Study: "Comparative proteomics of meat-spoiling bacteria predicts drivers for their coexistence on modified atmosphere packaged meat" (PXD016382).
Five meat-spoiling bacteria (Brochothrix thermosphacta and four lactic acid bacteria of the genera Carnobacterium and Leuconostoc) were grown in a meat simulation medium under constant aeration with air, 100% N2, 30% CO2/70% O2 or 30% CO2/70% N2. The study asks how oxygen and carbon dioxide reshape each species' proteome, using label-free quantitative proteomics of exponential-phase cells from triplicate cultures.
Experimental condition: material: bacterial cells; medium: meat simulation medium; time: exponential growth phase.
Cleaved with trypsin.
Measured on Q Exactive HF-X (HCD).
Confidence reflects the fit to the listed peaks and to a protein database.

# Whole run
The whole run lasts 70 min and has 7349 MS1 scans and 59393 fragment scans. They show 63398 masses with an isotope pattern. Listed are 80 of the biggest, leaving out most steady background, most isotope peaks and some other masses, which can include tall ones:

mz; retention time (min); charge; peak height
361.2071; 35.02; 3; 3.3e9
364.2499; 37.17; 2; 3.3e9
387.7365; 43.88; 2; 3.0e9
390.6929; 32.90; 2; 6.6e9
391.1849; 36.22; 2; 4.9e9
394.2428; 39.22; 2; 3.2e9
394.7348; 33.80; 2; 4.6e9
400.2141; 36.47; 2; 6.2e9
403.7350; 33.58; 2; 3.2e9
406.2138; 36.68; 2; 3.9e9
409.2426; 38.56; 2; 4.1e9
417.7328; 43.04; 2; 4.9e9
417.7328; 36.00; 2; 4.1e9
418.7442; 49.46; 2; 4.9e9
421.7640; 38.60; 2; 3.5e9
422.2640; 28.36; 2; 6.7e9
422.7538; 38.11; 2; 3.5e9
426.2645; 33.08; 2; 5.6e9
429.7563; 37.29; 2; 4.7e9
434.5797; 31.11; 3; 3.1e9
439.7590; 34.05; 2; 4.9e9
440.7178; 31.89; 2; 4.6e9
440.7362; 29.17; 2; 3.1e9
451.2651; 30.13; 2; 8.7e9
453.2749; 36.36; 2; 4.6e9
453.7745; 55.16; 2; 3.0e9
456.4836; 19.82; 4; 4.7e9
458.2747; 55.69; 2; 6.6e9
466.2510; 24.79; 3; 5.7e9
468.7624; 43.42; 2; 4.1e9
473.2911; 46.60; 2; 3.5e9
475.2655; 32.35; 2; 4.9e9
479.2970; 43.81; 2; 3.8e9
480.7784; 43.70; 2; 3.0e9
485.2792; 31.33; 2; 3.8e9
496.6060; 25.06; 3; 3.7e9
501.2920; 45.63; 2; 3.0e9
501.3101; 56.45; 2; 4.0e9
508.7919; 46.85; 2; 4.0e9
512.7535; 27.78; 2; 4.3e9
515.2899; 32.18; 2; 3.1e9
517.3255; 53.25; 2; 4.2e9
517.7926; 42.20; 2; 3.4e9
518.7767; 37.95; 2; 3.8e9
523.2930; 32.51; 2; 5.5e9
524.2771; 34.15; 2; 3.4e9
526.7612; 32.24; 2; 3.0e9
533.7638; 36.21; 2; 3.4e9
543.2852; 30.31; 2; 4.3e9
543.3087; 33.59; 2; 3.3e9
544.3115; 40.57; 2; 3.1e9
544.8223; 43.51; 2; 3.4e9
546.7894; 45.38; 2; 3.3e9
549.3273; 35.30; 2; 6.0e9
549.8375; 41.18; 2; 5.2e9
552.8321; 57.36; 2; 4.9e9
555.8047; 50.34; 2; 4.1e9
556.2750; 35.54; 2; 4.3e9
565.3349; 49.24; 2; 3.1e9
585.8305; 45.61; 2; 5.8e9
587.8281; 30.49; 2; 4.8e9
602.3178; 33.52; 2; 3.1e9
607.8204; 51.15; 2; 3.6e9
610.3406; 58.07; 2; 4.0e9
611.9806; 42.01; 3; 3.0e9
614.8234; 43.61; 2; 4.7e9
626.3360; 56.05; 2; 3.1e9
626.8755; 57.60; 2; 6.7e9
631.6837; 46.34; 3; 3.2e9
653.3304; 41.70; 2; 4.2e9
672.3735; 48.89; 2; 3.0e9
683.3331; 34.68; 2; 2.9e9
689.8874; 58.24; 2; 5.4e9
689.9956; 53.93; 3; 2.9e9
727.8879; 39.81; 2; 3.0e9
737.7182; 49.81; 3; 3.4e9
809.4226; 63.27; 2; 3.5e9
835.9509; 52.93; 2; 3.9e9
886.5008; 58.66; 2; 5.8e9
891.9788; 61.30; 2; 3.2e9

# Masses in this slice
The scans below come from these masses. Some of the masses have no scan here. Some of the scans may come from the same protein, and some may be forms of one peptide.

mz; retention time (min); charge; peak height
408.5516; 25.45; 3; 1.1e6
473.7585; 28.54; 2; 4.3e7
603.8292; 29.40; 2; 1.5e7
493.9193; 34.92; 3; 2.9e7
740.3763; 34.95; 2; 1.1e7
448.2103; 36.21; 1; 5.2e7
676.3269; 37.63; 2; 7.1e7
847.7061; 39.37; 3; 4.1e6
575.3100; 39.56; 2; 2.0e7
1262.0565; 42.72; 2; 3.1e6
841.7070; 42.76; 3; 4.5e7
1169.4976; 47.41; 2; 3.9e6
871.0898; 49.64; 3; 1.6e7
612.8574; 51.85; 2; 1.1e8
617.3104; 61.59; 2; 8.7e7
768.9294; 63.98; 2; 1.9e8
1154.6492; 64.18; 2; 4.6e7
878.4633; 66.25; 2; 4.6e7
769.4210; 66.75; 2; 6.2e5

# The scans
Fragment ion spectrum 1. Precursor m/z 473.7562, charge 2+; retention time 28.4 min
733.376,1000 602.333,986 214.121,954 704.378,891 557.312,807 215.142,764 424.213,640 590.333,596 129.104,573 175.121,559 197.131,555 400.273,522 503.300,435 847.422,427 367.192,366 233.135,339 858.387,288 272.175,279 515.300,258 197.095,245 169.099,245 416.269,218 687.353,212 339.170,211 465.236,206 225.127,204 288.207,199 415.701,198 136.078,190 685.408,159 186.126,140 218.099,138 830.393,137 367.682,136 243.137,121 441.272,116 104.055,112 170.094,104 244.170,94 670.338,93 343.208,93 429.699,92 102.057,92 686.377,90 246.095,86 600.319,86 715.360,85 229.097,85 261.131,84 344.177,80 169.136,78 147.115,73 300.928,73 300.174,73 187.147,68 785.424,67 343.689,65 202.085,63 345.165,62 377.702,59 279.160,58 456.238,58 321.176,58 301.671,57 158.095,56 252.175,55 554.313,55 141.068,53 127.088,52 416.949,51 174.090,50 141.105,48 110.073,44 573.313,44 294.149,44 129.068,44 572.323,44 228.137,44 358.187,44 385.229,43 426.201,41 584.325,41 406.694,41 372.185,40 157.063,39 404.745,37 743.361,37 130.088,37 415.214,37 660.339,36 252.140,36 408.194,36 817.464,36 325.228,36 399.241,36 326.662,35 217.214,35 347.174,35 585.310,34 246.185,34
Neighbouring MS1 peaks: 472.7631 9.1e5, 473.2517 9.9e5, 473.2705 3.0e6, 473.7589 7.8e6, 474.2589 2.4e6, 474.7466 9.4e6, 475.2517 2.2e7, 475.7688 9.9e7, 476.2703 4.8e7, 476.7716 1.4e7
Peak identities:
- 175.121: y1
- 288.207: y2
- 416.269: y3
- 503.300: y4
- 590.333: y5
- 704.378: y6
- 817.464: y7
- 243.137: b2
- 158.095: y1-NH3
- 399.241: y3-NH3
- 572.323: y5-H2O
- 687.353: y6-NH3
- 343.689: y6-H2O(2+)
- 344.177: y6-NH3(2+)
- 225.127: b2-H2O
- 339.170: b3-H2O
- 426.201: b4-H2O
- 102.057: a1
- 215.142: a2
Best candidate: ELNSSQIR [very high]

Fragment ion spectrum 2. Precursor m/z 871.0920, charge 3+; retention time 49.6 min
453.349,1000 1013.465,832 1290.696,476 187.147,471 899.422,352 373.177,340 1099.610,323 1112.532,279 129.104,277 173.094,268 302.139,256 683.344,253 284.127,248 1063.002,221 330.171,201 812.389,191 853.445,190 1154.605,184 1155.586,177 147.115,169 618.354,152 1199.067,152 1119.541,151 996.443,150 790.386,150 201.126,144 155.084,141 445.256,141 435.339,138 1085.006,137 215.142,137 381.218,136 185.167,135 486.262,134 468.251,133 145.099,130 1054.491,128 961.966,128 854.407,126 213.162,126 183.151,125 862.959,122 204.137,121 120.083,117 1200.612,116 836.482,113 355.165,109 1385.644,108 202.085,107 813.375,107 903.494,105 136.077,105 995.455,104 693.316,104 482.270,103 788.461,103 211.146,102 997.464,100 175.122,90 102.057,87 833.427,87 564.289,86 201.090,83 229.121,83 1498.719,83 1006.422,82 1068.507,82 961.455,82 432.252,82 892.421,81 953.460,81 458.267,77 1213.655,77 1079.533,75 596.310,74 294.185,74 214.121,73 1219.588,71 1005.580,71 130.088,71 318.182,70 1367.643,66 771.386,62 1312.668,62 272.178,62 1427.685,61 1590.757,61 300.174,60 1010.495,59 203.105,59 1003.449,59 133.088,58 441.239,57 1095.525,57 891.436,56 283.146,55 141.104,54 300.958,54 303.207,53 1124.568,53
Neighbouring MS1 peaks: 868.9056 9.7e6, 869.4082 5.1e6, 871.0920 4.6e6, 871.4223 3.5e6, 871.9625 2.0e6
Peak identities:
- 147.115: y1
- 294.185: y2
- 381.218: y3
- 482.270: y4
- 596.310: y5
- 683.344: y6
- 812.389: y7
- 899.422: y8
- 1013.465: y9
- 1112.532: y10
- 1312.668: y12
- 1427.685: y13
- 1590.757: y14
- 961.966: y17(2+)
- 1063.002: y19(2+)
- 1119.541: y20(2+)
- 1219.588: y22(2+)
- 173.094: b2
- 302.139: b3
- 373.177: b4
- 486.262: b5
- 892.421: b9
- 1385.644: b13
- 693.316: b13(2+)
- 1498.719: b14
- 129.104: y1-H2O
- 130.088: y1-NH3
- 995.455: y9-H2O
- 996.443: y9-NH3
- 953.460: y17-NH3(2+)
- 1054.491: y19-NH3(2+)
- 155.084: b2-H2O
- 284.127: b3-H2O
- 355.165: b4-H2O
- 468.251: b5-H2O
- 1367.643: b13-H2O
- 145.099: a2
- 458.267: a5
- 185.167: int. LV-CO
- 201.090: int. EA
- 201.126: int. LS
- 202.085: int. NS
- 213.162: int. LV
- 214.121: int. VN
- 102.057: immonium E
- 120.083: immonium F
- 136.077: immonium Y
Best candidate: ATEALSDGFKYDSLVNSESNTSFK at M+1 [very high]

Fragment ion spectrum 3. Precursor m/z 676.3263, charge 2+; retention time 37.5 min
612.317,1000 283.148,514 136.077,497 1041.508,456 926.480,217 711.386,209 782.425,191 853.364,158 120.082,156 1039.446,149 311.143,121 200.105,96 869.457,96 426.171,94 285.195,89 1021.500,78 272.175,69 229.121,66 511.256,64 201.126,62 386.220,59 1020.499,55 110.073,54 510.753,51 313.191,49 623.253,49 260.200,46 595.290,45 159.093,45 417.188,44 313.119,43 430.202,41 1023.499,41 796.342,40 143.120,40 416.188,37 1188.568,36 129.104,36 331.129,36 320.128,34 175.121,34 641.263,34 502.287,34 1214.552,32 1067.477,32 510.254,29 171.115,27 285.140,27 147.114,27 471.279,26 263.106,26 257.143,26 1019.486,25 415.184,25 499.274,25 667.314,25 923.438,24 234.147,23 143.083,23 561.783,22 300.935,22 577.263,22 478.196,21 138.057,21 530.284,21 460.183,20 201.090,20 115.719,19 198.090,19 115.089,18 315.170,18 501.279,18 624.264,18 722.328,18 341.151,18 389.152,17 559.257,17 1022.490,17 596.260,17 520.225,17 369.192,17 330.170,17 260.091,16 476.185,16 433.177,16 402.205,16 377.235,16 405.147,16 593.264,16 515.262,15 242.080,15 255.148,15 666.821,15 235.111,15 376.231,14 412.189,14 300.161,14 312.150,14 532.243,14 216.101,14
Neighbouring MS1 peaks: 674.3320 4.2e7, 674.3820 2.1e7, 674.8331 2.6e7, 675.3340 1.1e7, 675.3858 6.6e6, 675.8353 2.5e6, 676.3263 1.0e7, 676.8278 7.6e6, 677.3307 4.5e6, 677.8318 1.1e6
Peak identities:
- 175.121: y1
- 272.175: y2
- 386.220: y3
- 515.262: y4
- 612.317: y5
- 711.386: y6
- 782.425: y7
- 869.457: y8
- 926.480: y9
- 1041.508: y10
- 1188.568: y11
- 311.143: b2
- 426.171: b3
- 641.263: b6
- 255.148: y2-NH3
- 369.192: y3-NH3
- 595.290: y5-NH3
- 1023.499: y10-H2O
- 623.253: b6-H2O
- 722.328: b7-H2O
- 283.148: a2
- 667.314: precursor-H2O(2+)
- 143.120: int. AV-CO
- 171.115: int. AV
- 198.090: int. GSA-H2O
- 216.101: int. GSA
- 235.111: int. FD-CO
- 242.080: int. DGS-H2O
- 260.091: int. DGS
- 263.106: int. FD
- 315.170: int. GSAV
- 320.128: int. FDG
- 331.129: int. DGSA
- 341.151: int. PEN
- 120.082: immonium F
- 136.077: immonium Y
Best candidate: YFDGSAVPENPR [very high]

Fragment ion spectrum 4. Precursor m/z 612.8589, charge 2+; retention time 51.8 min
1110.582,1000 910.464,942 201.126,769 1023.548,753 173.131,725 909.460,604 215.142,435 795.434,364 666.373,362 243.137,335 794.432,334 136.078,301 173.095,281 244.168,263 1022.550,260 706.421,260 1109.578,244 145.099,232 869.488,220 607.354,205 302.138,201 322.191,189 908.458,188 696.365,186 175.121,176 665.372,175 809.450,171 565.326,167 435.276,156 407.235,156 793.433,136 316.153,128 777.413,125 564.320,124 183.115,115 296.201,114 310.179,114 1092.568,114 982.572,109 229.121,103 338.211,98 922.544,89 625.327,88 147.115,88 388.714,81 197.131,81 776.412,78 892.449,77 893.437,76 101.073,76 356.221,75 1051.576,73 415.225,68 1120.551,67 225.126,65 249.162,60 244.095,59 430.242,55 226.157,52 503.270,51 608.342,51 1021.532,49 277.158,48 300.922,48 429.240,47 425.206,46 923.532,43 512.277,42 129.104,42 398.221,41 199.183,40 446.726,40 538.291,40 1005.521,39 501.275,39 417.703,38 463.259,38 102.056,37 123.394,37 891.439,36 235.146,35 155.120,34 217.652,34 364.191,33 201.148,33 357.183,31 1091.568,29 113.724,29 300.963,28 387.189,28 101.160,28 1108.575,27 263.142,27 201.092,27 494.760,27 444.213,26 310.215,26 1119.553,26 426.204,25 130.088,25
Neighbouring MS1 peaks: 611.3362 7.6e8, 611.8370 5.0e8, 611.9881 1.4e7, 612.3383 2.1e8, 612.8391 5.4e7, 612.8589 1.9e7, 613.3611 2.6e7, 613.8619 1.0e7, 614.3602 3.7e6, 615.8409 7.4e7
Peak identities:
- 147.115: y1
- 244.168: y2
- 407.235: y3
- 607.354: y5
- 706.421: y6
- 869.488: y7
- 982.572: y8
- 243.137: b2
- 356.221: b3
- 129.104: y1-H2O
- 130.088: y1-NH3
- 226.157: y2-H2O
- 225.126: b2-H2O
- 338.211: b3-H2O
- 501.275: b4-H2O
- 102.056: a1
- 215.142: a2
- 136.078: immonium Y
Best candidate: ELLYVTVYPK [high]
Likely co-fragmented peptide: ISLDQTEIFR/2 at m/z 611.34, with y1 175.121, b2 201.126, y2 322.191, b4 429.240, y3 435.276, y4 564.320, y5 665.372, y6 793.433, y7 908.458, y9 1108.575

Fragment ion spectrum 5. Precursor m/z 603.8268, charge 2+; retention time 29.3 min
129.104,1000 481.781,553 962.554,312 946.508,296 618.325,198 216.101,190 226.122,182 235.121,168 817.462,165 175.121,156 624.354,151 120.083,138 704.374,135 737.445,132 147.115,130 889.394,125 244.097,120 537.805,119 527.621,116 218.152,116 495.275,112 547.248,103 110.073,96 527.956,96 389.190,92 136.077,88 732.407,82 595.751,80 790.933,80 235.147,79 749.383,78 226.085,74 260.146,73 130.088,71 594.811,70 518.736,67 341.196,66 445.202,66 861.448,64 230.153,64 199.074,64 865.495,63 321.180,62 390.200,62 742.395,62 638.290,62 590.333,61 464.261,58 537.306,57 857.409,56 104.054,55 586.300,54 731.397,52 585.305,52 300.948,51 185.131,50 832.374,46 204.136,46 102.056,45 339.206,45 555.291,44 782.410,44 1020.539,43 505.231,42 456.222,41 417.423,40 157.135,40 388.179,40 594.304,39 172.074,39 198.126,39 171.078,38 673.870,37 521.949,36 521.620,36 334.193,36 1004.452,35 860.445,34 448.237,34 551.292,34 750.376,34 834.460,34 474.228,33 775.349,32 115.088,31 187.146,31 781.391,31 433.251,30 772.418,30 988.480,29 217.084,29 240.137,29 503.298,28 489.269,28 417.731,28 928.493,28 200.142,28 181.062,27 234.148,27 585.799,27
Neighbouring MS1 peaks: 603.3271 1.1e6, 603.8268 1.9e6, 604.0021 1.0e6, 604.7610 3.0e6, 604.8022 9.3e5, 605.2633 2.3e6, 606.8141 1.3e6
Peak identities:
- 175.121: y1
- 503.298: y4
- 590.333: y5
- 704.374: y6
- 817.462: y7
- 946.508: y8
- 537.805: y9(2+)
- 260.146: b2
- 389.190: b3
- 928.493: y8-H2O
- 594.811: precursor-NH3(2+)
- 102.056: immonium E
- 104.054: immonium M
Best candidate: MKELNSSQIR at M+1 [very high]

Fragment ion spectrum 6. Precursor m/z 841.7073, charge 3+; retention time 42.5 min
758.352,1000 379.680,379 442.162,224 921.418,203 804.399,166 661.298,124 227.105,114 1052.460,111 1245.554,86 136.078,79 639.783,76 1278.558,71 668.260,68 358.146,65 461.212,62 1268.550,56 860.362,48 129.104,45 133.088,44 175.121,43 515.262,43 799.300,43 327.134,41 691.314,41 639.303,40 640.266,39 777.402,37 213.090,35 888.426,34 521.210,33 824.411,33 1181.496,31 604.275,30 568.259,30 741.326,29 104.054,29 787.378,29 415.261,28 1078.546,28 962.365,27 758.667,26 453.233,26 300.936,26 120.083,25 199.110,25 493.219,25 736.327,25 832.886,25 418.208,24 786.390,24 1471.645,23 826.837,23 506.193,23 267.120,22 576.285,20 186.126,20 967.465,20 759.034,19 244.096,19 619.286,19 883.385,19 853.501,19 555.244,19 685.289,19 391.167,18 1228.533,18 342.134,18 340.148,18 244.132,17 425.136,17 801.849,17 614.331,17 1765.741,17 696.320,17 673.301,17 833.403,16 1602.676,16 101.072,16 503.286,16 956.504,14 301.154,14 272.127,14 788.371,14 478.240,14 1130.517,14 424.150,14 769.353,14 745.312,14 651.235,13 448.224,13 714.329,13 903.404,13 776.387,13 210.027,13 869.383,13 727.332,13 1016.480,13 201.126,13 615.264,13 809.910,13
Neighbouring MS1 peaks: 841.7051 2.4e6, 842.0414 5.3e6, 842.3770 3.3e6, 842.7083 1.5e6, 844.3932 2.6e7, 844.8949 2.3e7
Peak identities:
- 175.121: y1
- 418.208: y3
- 604.275: y5
- 661.298: y6
- 758.352: y7
- 379.680: y7(2+)
- 921.418: y8
- 461.212: y8(2+)
- 1052.460: y9
- 1181.496: y10
- 1278.558: y11
- 639.783: y11(2+)
- 860.362: y15(2+)
- 186.126: b2
- 301.154: b3
- 448.224: b4
- 576.285: b5
- 691.314: b6
- 804.399: b7
- 1016.480: b9
- 1130.517: b10
- 1245.554: b11
- 1471.645: b13
- 736.327: b13(2+)
- 801.849: b14(2+)
- 883.385: b15(2+)
- 741.326: y7-NH3
- 903.404: y8-H2O
- 745.312: y13-H2O(2+)
- 673.301: b6-H2O
- 786.390: b7-H2O
- 787.378: b7-NH3
- 1228.533: b11-NH3
- 199.110: int. PE-CO
- 213.090: int. PD
- 227.105: int. PE
- 244.096: int. QD
- 244.132: int. KD
- 327.134: int. PDN
- 342.134: int. DPE
- 358.146: int. PEM
- 391.167: int. DFQ
- 442.162: int. PDND
- 506.193: int. DFQD
- 521.210: int. PEMY
- 668.260: int. PDNDPE
- 101.072: immonium Q
- 104.054: immonium M
- 120.083: immonium F
- 136.078: immonium Y
Best candidate: GKDFQDLPDNDPEMYPGGENER [very high]

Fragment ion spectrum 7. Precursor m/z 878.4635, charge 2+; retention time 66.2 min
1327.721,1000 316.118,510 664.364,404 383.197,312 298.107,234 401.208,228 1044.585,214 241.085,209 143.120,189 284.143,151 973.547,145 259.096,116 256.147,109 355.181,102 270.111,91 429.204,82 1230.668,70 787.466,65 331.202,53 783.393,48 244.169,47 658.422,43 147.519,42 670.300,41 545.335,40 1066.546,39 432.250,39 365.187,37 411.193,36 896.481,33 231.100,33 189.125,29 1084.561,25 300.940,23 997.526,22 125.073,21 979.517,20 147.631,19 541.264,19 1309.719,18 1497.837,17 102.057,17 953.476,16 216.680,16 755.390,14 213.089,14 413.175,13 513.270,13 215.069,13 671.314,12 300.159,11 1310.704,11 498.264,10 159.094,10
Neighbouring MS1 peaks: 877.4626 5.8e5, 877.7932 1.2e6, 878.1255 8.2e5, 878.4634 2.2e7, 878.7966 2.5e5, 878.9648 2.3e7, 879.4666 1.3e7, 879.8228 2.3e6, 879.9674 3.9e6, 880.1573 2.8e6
Peak identities:
- 244.169: y2
- 331.202: y3
- 432.250: y4
- 545.335: y5
- 658.422: y6
- 787.466: y7
- 973.547: y8
- 1044.585: y9
- 1230.668: y10
- 1327.721: y11
- 664.364: y11(2+)
- 1497.837: y13
- 259.096: b2
- 316.118: b3
- 429.204: b4
- 1309.719: y11-H2O
- 1310.704: y11-NH3
- 241.085: b2-H2O
- 298.107: b3-H2O
- 411.193: b4-H2O
- 102.057: a1
- 231.100: a2
- 401.208: a4
- 256.147: int. PW-CO
- 284.143: int. PW
- 300.159: int. EGI
- 355.181: int. PWA
- 541.264: int. PWAW
- 783.393: int. PWAWEL
- 159.094: immonium W
Best candidate: EEGIPWAWELLTSPK [very high]

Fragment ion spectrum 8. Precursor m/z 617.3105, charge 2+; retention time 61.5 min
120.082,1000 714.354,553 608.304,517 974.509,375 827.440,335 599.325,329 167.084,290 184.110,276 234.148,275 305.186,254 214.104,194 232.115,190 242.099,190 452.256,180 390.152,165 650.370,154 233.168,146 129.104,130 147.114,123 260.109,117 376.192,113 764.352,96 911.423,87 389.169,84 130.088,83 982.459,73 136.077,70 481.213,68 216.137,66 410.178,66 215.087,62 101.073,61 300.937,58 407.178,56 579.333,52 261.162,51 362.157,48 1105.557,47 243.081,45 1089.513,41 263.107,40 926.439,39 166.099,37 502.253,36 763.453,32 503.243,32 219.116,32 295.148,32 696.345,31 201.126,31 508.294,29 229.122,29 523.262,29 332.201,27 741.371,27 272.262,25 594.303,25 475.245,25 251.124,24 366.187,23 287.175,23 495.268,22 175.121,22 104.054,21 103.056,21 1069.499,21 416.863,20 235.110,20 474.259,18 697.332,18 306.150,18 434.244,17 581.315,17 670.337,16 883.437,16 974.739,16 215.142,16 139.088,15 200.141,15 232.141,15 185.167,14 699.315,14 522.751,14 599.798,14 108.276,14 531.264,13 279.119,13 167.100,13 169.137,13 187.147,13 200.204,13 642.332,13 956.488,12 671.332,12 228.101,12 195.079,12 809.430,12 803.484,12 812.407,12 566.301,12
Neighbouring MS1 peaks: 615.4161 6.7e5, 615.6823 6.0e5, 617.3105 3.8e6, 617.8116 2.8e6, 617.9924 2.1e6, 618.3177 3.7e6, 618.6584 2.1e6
Peak identities:
- 147.114: y1
- 234.148: y2
- 305.186: y3
- 452.256: y4
- 599.325: y5
- 714.354: y6
- 827.440: y7
- 974.509: y8
- 1105.557: y9
- 260.109: b2
- 407.178: b3
- 129.104: y1-H2O
- 130.088: y1-NH3
- 216.137: y2-H2O
- 287.175: y3-H2O
- 434.244: y4-H2O
- 581.315: y5-H2O
- 696.345: y6-H2O
- 697.332: y6-NH3
- 809.430: y7-H2O
- 242.099: b2-H2O
- 243.081: b2-NH3
- 389.169: b3-H2O
- 390.152: b3-NH3
- 502.253: b4-H2O
- 503.243: b4-NH3
- 764.352: b6-H2O
- 911.423: b7-H2O
- 982.459: b8-H2O
- 1069.499: b9-H2O
- 101.073: a1
- 232.115: a2
- 608.304: precursor-H2O(2+)
- 201.126: int. LD-CO
- 219.116: int. FA
- 229.122: int. LD
- 233.168: int. FL-CO
- 235.110: int. DF-CO
- 251.124: int. MF-CO
- 261.162: int. FL
- 263.107: int. DF
- 279.119: int. MF
- 295.148: int. FF
- 306.150: int. FAS
- 366.187: int. FFA
- 376.192: int. FLD
- 410.178: int. DFF
- 481.213: int. DFFA
- 523.262: int. FLDF
- 104.054: immonium M
- 120.082: immonium F
Best candidate: QMFLDFFASK [very high]
Likely co-fragmented peptide: FGLDHEINYIAASFVR/3 at m/z 617.99, with y1 175.121, y4 508.294, y5 579.333, y6 650.370, b6 699.315, y7 763.453, b7 812.407, b9 1089.513

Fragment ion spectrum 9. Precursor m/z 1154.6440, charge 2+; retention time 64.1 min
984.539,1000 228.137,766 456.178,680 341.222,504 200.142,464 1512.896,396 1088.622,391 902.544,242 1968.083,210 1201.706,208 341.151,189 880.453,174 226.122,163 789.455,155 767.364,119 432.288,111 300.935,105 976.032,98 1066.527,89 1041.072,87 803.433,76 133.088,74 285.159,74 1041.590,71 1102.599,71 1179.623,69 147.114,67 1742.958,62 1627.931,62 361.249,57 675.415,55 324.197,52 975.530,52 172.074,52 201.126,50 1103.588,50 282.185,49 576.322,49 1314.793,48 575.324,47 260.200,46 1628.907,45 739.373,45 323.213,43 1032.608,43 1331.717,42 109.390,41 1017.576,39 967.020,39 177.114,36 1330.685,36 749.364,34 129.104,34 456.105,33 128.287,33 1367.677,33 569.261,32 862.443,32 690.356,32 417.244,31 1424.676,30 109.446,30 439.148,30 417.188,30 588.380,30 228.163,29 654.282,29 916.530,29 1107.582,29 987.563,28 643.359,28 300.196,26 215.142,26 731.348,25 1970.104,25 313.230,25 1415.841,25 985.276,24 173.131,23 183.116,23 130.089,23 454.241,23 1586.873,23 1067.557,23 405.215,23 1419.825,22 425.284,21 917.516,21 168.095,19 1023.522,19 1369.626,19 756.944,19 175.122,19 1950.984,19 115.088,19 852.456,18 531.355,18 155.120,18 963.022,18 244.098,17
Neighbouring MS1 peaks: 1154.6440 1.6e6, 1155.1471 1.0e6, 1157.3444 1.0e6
Peak identities:
- 147.114: y1
- 260.200: y2
- 361.249: y3
- 432.288: y4
- 531.355: y5
- 588.380: y6
- 675.415: y7
- 789.455: y8
- 902.544: y9
- 1088.622: y10
- 1201.706: y11
- 1314.793: y12
- 1415.841: y13
- 1512.896: y14
- 756.944: y14(2+)
- 1627.931: y15
- 1742.958: y16
- 1968.083: y18
- 984.539: y18(2+)
- 1041.072: y19(2+)
- 228.137: b2
- 341.222: b3
- 1107.582: b10
- 129.104: y1-H2O
- 130.089: y1-NH3
- 975.530: y18-H2O(2+)
- 976.032: y18-NH3(2+)
- 323.213: b3-H2O
- 324.197: b3-NH3
- 200.142: a2
- 313.230: a3
- 215.142: int. TL
- 226.122: int. PQ
- 244.098: int. QD
- 341.151: int. PQD
- 425.284: int. PTLL
- 456.178: int. PQDD
- 654.282: int. PQDDPT
Best candidate: NLIPQDDPTLLWINSGVATLK [very high]

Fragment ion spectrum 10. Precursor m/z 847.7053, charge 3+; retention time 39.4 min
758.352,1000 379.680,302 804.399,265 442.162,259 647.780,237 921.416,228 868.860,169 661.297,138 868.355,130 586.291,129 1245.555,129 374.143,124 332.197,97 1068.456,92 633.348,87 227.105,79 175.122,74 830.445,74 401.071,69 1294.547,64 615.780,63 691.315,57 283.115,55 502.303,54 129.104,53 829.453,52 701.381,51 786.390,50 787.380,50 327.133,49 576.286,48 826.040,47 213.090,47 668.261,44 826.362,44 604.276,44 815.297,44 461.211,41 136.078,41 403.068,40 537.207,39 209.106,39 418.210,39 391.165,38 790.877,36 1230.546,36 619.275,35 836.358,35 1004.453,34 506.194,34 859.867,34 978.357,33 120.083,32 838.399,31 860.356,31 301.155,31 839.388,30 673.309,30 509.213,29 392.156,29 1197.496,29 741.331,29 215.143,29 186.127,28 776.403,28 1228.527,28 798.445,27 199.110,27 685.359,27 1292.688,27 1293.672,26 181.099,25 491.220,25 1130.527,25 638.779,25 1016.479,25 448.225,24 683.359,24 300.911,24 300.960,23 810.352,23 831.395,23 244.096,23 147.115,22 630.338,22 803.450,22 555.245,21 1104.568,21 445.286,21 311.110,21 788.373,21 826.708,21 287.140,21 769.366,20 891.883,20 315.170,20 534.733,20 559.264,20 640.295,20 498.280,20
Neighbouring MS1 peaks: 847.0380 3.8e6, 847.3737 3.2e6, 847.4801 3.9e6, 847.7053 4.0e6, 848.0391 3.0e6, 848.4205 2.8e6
Peak identities:
- 175.122: y1
- 418.210: y3
- 604.276: y5
- 661.297: y6
- 758.352: y7
- 379.680: y7(2+)
- 921.416: y8
- 461.211: y8(2+)
- 1068.456: y9
- 534.733: y9(2+)
- 1197.496: y10
- 1294.547: y11
- 647.780: y11(2+)
- 868.355: y15(2+)
- 186.127: b2
- 301.155: b3
- 448.225: b4
- 576.286: b5
- 691.315: b6
- 804.399: b7
- 1016.479: b9
- 1130.527: b10
- 1245.555: b11
- 287.140: y2-NH3
- 741.331: y7-NH3
- 1004.453: y9-CH4SO
- 615.780: y11-CH4SO(2+)
- 638.779: y11-H2O(2+)
- 836.358: y15-CH4SO(2+)
- 559.264: b5-NH3
- 673.309: b6-H2O
- 786.390: b7-H2O
- 787.380: b7-NH3
- 1228.527: b11-NH3
- 776.403: a7
- 199.110: int. PE-CO
- 213.090: int. PD
- 227.105: int. PE
- 244.096: int. QD
- 283.115: int. M[+15.9949]Y-CO
- 311.110: int. M[+15.9949]Y
- 327.133: int. PDN
- 374.143: int. PEM[+15.9949]
- 391.165: int. DFQ
- 442.162: int. PDND
- 506.194: int. DFQD
- 537.207: int. PEM[+15.9949]Y
- 668.261: int. PDNDPE
- 120.083: immonium F
- 136.078: immonium Y
- 868.860: y15(2+) M+1
Best candidate: GKDFQDLPDNDPEM[+15.9949]YPGGENER at M+2 [very high]

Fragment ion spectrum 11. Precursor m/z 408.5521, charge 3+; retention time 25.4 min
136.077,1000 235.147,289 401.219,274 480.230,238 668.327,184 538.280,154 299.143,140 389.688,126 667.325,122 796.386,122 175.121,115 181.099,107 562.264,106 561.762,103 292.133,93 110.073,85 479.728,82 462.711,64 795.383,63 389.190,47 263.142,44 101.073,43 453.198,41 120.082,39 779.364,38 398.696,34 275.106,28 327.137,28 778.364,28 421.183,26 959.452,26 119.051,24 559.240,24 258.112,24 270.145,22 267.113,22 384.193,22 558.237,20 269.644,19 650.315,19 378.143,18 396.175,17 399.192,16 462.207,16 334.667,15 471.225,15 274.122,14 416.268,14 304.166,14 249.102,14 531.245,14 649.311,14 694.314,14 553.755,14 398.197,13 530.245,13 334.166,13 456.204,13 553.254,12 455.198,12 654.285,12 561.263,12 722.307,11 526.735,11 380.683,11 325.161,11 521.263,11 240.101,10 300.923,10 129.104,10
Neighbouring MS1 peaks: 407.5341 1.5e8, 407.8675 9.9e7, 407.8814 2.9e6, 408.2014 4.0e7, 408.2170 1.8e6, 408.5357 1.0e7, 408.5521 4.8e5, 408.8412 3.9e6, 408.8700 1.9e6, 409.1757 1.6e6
Peak identities: -
Best candidate: no reliable match

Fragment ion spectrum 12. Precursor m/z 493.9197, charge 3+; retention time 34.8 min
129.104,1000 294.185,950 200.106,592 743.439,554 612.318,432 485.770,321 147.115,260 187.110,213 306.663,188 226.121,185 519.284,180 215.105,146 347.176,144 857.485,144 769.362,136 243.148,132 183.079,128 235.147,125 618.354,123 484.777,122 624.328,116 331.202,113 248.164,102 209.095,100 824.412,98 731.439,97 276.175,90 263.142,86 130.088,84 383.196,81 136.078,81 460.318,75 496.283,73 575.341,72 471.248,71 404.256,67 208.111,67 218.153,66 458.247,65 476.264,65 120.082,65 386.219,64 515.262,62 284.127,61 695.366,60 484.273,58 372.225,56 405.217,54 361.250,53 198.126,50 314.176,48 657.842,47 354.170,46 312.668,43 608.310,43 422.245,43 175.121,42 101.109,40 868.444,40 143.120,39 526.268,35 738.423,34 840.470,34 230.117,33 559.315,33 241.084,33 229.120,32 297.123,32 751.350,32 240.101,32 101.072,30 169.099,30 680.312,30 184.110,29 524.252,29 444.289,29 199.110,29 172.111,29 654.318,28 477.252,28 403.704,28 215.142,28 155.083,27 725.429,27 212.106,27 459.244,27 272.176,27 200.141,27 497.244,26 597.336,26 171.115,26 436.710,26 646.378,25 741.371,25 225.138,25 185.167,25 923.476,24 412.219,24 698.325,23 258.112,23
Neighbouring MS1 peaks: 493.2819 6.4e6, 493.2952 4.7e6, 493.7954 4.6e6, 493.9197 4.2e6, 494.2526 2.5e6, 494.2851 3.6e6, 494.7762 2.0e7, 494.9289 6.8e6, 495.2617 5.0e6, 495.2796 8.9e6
Against scan 3, this peptide measures about 128.10 Da heavier. Recurring here: that scan's y1, y2, y3, y4 and y5. Moved by the same mass: that scan's b6 to 769.362 (b7 here).
Peak identities:
- 175.121: y1
- 272.176: y2
- 386.219: y3
- 515.262: y4
- 612.318: y5
- 306.663: y5(2+)
- 698.325: b6
- 769.362: b7
- 680.312: b6-H2O
- 751.350: b7-H2O
- 101.109: a1
- 741.371: a7
- 120.082: immonium F
- 136.078: immonium Y
Best candidate: KYFDGSAVPENPR [high]
Likely co-fragmented peptide: QELVDSVAK/2 at m/z 494.77, with y1 147.115, y2 218.153, b2 258.112, y4 404.256, y5 519.284, y6 618.354, y7 731.439

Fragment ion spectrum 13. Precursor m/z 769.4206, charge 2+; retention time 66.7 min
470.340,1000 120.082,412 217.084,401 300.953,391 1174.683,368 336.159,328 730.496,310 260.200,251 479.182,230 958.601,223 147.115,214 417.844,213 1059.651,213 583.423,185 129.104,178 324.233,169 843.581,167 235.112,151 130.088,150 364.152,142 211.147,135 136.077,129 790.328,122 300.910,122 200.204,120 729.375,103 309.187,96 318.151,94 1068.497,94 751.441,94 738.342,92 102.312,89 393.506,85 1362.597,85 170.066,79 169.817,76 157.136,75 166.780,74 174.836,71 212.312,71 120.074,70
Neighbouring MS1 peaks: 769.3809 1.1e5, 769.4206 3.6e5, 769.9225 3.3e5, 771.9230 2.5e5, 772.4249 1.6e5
Peak identities:
- 147.115: y1
- 260.200: y2
- 470.340: y4
- 583.423: y5
- 730.496: y6
- 843.581: y7
- 958.601: y8
- 1059.651: y9
- 1174.683: y10
- 217.084: b2
- 364.152: b3
- 479.182: b4
- 1068.497: b9
- 129.104: y1-H2O
- 130.088: y1-NH3
- 790.328: b7-H2O
- 336.159: a3
- 211.147: int. LP
- 324.233: int. LPI
- 120.082: immonium F
Best candidate: TN[+0.9840]FDTDLFLPIIK [very high]

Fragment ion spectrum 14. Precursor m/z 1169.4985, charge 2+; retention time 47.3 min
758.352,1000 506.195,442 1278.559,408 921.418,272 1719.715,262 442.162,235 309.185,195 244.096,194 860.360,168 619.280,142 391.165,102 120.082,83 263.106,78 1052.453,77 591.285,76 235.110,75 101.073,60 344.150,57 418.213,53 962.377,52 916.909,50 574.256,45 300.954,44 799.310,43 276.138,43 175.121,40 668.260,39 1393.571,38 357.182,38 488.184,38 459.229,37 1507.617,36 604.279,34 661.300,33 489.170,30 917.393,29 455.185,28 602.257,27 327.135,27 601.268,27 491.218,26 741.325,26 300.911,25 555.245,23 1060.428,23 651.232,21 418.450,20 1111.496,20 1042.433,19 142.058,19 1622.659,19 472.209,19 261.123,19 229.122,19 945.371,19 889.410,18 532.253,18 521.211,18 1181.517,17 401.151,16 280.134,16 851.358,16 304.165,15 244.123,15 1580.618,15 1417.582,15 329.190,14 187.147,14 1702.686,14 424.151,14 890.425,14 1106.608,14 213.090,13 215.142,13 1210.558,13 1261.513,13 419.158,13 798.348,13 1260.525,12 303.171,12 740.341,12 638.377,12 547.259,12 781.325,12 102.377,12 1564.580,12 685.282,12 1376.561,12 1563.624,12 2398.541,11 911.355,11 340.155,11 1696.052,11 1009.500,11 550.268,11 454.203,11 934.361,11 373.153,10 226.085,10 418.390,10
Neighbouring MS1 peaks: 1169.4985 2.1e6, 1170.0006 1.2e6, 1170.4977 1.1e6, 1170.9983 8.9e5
Compared with scan 6, the neutral mass is about 185.12 Da lighter. Recurring here: that scan's y3, y5, y6, y7, y8, y9, y11 and y15(2+). Moved by the same mass: that scan's b4 to 263.106 (b2 here), b5 to 391.165 (b3 here), b6 to 506.195 (b4 here), b7 to 619.280 (b5 here), b11 to 1060.428 (b9 here).
Peak identities:
- 175.121: y1
- 304.165: y2
- 418.213: y3
- 547.259: y4
- 604.279: y5
- 661.300: y6
- 758.352: y7
- 921.418: y8
- 1052.453: y9
- 1278.559: y11
- 1507.617: y13
- 1622.659: y14
- 1719.715: y15
- 860.360: y15(2+)
- 916.909: y16(2+)
- 263.106: b2
- 391.165: b3
- 506.195: b4
- 619.280: b5
- 1060.428: b9
- 1417.582: b12
- 740.341: y7-H2O
- 741.325: y7-NH3
- 1376.561: y12-NH3
- 1702.686: y15-NH3
- 851.358: y15-H2O(2+)
- 373.153: b3-H2O
- 488.184: b4-H2O
- 489.170: b4-NH3
- 601.268: b5-H2O
- 602.257: b5-NH3
- 1042.433: b9-H2O
- 1563.624: b13-NH3
- 235.110: a2
- 591.285: a5
- 213.090: int. PD
- 229.122: int. DL
- 244.096: int. QD
- 276.138: int. FQ
- 327.135: int. PDN
- 357.182: int. QDL
- 442.162: int. PDND
- 521.211: int. PEMY
- 668.260: int. PDNDPE
- 101.073: immonium Q
- 120.082: immonium F
Best candidate: DFQDLPDNDPEMYPGGENER [very high]

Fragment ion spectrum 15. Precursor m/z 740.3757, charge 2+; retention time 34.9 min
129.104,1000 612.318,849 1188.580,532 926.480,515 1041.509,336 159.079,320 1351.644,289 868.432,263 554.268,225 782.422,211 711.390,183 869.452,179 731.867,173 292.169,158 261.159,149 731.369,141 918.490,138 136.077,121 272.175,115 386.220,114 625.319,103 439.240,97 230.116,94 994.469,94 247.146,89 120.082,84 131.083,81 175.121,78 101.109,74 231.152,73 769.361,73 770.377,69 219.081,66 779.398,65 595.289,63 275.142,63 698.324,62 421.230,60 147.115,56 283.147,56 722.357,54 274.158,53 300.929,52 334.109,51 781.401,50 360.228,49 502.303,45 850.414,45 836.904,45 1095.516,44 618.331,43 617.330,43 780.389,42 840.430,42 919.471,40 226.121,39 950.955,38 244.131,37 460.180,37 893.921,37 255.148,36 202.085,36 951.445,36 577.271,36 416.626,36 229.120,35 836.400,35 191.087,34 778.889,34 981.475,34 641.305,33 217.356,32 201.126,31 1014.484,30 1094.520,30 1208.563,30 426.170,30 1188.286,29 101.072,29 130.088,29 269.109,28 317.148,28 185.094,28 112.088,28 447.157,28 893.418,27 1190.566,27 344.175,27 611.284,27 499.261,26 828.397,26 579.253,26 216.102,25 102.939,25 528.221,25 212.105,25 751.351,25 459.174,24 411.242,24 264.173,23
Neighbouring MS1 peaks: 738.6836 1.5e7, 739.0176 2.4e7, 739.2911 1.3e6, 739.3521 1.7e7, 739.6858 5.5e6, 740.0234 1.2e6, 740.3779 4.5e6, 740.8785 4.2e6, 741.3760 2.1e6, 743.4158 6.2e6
Same neutral mass as scan 12, at another charge and at about the same time. Recurring here: that scan's b6, b7, y1, y2, y3 and y5.
Peak identities:
- 175.121: y1
- 272.175: y2
- 386.220: y3
- 612.318: y5
- 711.390: y6
- 782.422: y7
- 869.452: y8
- 926.480: y9
- 1041.509: y10
- 1188.580: y11
- 1351.644: y12
- 292.169: b2
- 439.240: b3
- 554.268: b4
- 698.324: b6
- 769.361: b7
- 868.432: b8
- 1094.520: b10
- 1208.563: b11
- 255.148: y2-NH3
- 595.289: y5-NH3
- 274.158: b2-H2O
- 275.142: b2-NH3
- 421.230: b3-H2O
- 751.351: b7-H2O
- 850.414: b8-H2O
- 1190.566: b11-H2O
- 101.109: a1
- 264.173: a2
- 411.242: a3
- 840.430: a8
- 731.369: precursor-H2O(2+)
- 731.867: precursor-NH3(2+)
- 131.083: int. SA-CO
- 159.079: int. SA
- 212.105: int. NP
- 216.102: int. GSA
- 426.170: int. YFD
- 112.088: immonium R-NH3
- 120.082: immonium F
- 136.077: immonium Y
Best candidate: KYFDGSAVPENPR [very high]

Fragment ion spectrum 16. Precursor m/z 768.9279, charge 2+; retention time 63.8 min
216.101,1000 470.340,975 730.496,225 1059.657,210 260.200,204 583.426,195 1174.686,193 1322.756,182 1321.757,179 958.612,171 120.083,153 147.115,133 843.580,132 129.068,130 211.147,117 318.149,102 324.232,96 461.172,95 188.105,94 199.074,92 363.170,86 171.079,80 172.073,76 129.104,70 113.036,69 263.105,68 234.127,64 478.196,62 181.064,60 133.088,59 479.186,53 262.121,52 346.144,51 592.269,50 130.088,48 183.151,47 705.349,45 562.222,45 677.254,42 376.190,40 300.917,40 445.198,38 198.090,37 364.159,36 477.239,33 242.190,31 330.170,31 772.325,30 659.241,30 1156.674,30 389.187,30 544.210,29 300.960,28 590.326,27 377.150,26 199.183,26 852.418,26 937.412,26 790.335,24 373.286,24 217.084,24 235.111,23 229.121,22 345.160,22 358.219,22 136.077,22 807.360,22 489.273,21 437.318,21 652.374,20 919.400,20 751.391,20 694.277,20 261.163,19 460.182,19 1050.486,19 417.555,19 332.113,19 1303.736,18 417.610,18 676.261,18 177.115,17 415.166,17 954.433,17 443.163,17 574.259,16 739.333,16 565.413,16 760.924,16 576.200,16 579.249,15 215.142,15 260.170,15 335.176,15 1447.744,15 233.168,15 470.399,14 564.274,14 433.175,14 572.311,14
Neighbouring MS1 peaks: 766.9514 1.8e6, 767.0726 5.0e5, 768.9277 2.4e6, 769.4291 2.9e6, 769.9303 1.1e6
Against scan 13, the neutral mass is about 0.99 Da lighter. The peaks in common include that scan's y2, y4, y5, y6, y7, y8, y9 and y10. Shifted by that mass: scan 13's b2 to 216.101, b3 to 363.170, b4 to 478.196.
Peak identities:
- 147.115: y1
- 260.200: y2
- 373.286: y3
- 470.340: y4
- 583.426: y5
- 730.496: y6
- 843.580: y7
- 958.612: y8
- 1059.657: y9
- 1174.686: y10
- 1321.757: y11
- 216.101: b2
- 363.170: b3
- 478.196: b4
- 579.249: b5
- 694.277: b6
- 807.360: b7
- 954.433: b8
- 129.104: y1-H2O
- 130.088: y1-NH3
- 242.190: y2-H2O
- 1156.674: y10-H2O
- 1303.736: y11-H2O
- 652.374: y11-H2O(2+)
- 198.090: b2-H2O
- 199.074: b2-NH3
- 345.160: b3-H2O
- 346.144: b3-NH3
- 461.172: b4-NH3
- 562.222: b5-NH3
- 676.261: b6-H2O
- 677.254: b6-NH3
- 790.335: b7-NH3
- 937.412: b8-NH3
- 1050.486: b9-NH3
- 188.105: a2
- 335.176: a3
- 183.151: int. LP-CO
- 211.147: int. LP
- 217.084: int. DT
- 229.121: int. DL
- 233.168: int. LF-CO
- 234.127: int. NF-CO
- 235.111: int. FD-CO
- 261.163: int. LF
- 262.121: int. NF
- 263.105: int. FD
- 324.232: int. LPI
- 330.170: int. TDL
- 332.113: int. DTD
- 358.219: int. FLP
- 376.190: int. DLF
- 377.150: int. NFD
- 437.318: int. LPII
- 445.198: int. DTDL
- 477.239: int. TDLF
- 479.186: int. FDTD
- 489.273: int. DLFL
- 120.083: immonium F
- 1322.756: y11 M+1
Best candidate: TNFDTDLFLPIIK [very high]

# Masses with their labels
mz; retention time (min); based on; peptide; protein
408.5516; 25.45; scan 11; not assigned; -
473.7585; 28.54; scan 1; ELNSSQIR; alaS
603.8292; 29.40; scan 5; MKELNSSQIR at M+1; alaS
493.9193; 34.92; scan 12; KYFDGSAVPENPR; alaS
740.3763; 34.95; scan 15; KYFDGSAVPENPR; alaS
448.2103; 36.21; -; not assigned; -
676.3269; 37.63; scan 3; YFDGSAVPENPR; alaS
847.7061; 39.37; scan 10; GKDFQDLPDNDPEM[+15.9949]YPGGENER at M+2; alaS
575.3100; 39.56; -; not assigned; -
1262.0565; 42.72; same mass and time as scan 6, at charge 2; GKDFQDLPDNDPEMYPGGENER; alaS
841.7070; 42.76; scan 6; GKDFQDLPDNDPEMYPGGENER; alaS
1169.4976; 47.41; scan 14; DFQDLPDNDPEMYPGGENER; alaS
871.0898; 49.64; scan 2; ATEALSDGFKYDSLVNSESNTSFK at M+1; alaS
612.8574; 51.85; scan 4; ELLYVTVYPK; alaS
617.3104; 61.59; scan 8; QMFLDFFASK; alaS
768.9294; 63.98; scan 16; TNFDTDLFLPIIK; alaS
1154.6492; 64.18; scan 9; NLIPQDDPTLLWINSGVATLK; alaS
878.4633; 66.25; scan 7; EEGIPWAWELLTSPK; alaS
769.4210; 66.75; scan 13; TN[+0.9840]FDTDLFLPIIK; alaS

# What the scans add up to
- Scans 1, 2, 3, 4, 5, 6, 7, 8, 9, 10, 12, 13, 14, 15 and 16: 12 peptides of Alanine--tRNA ligase (alaS, A0ABP2B520). These scans cover residues 1-20, 29-62, 102-116, 123-132, 177-198 and 248-284 of its 893 residues.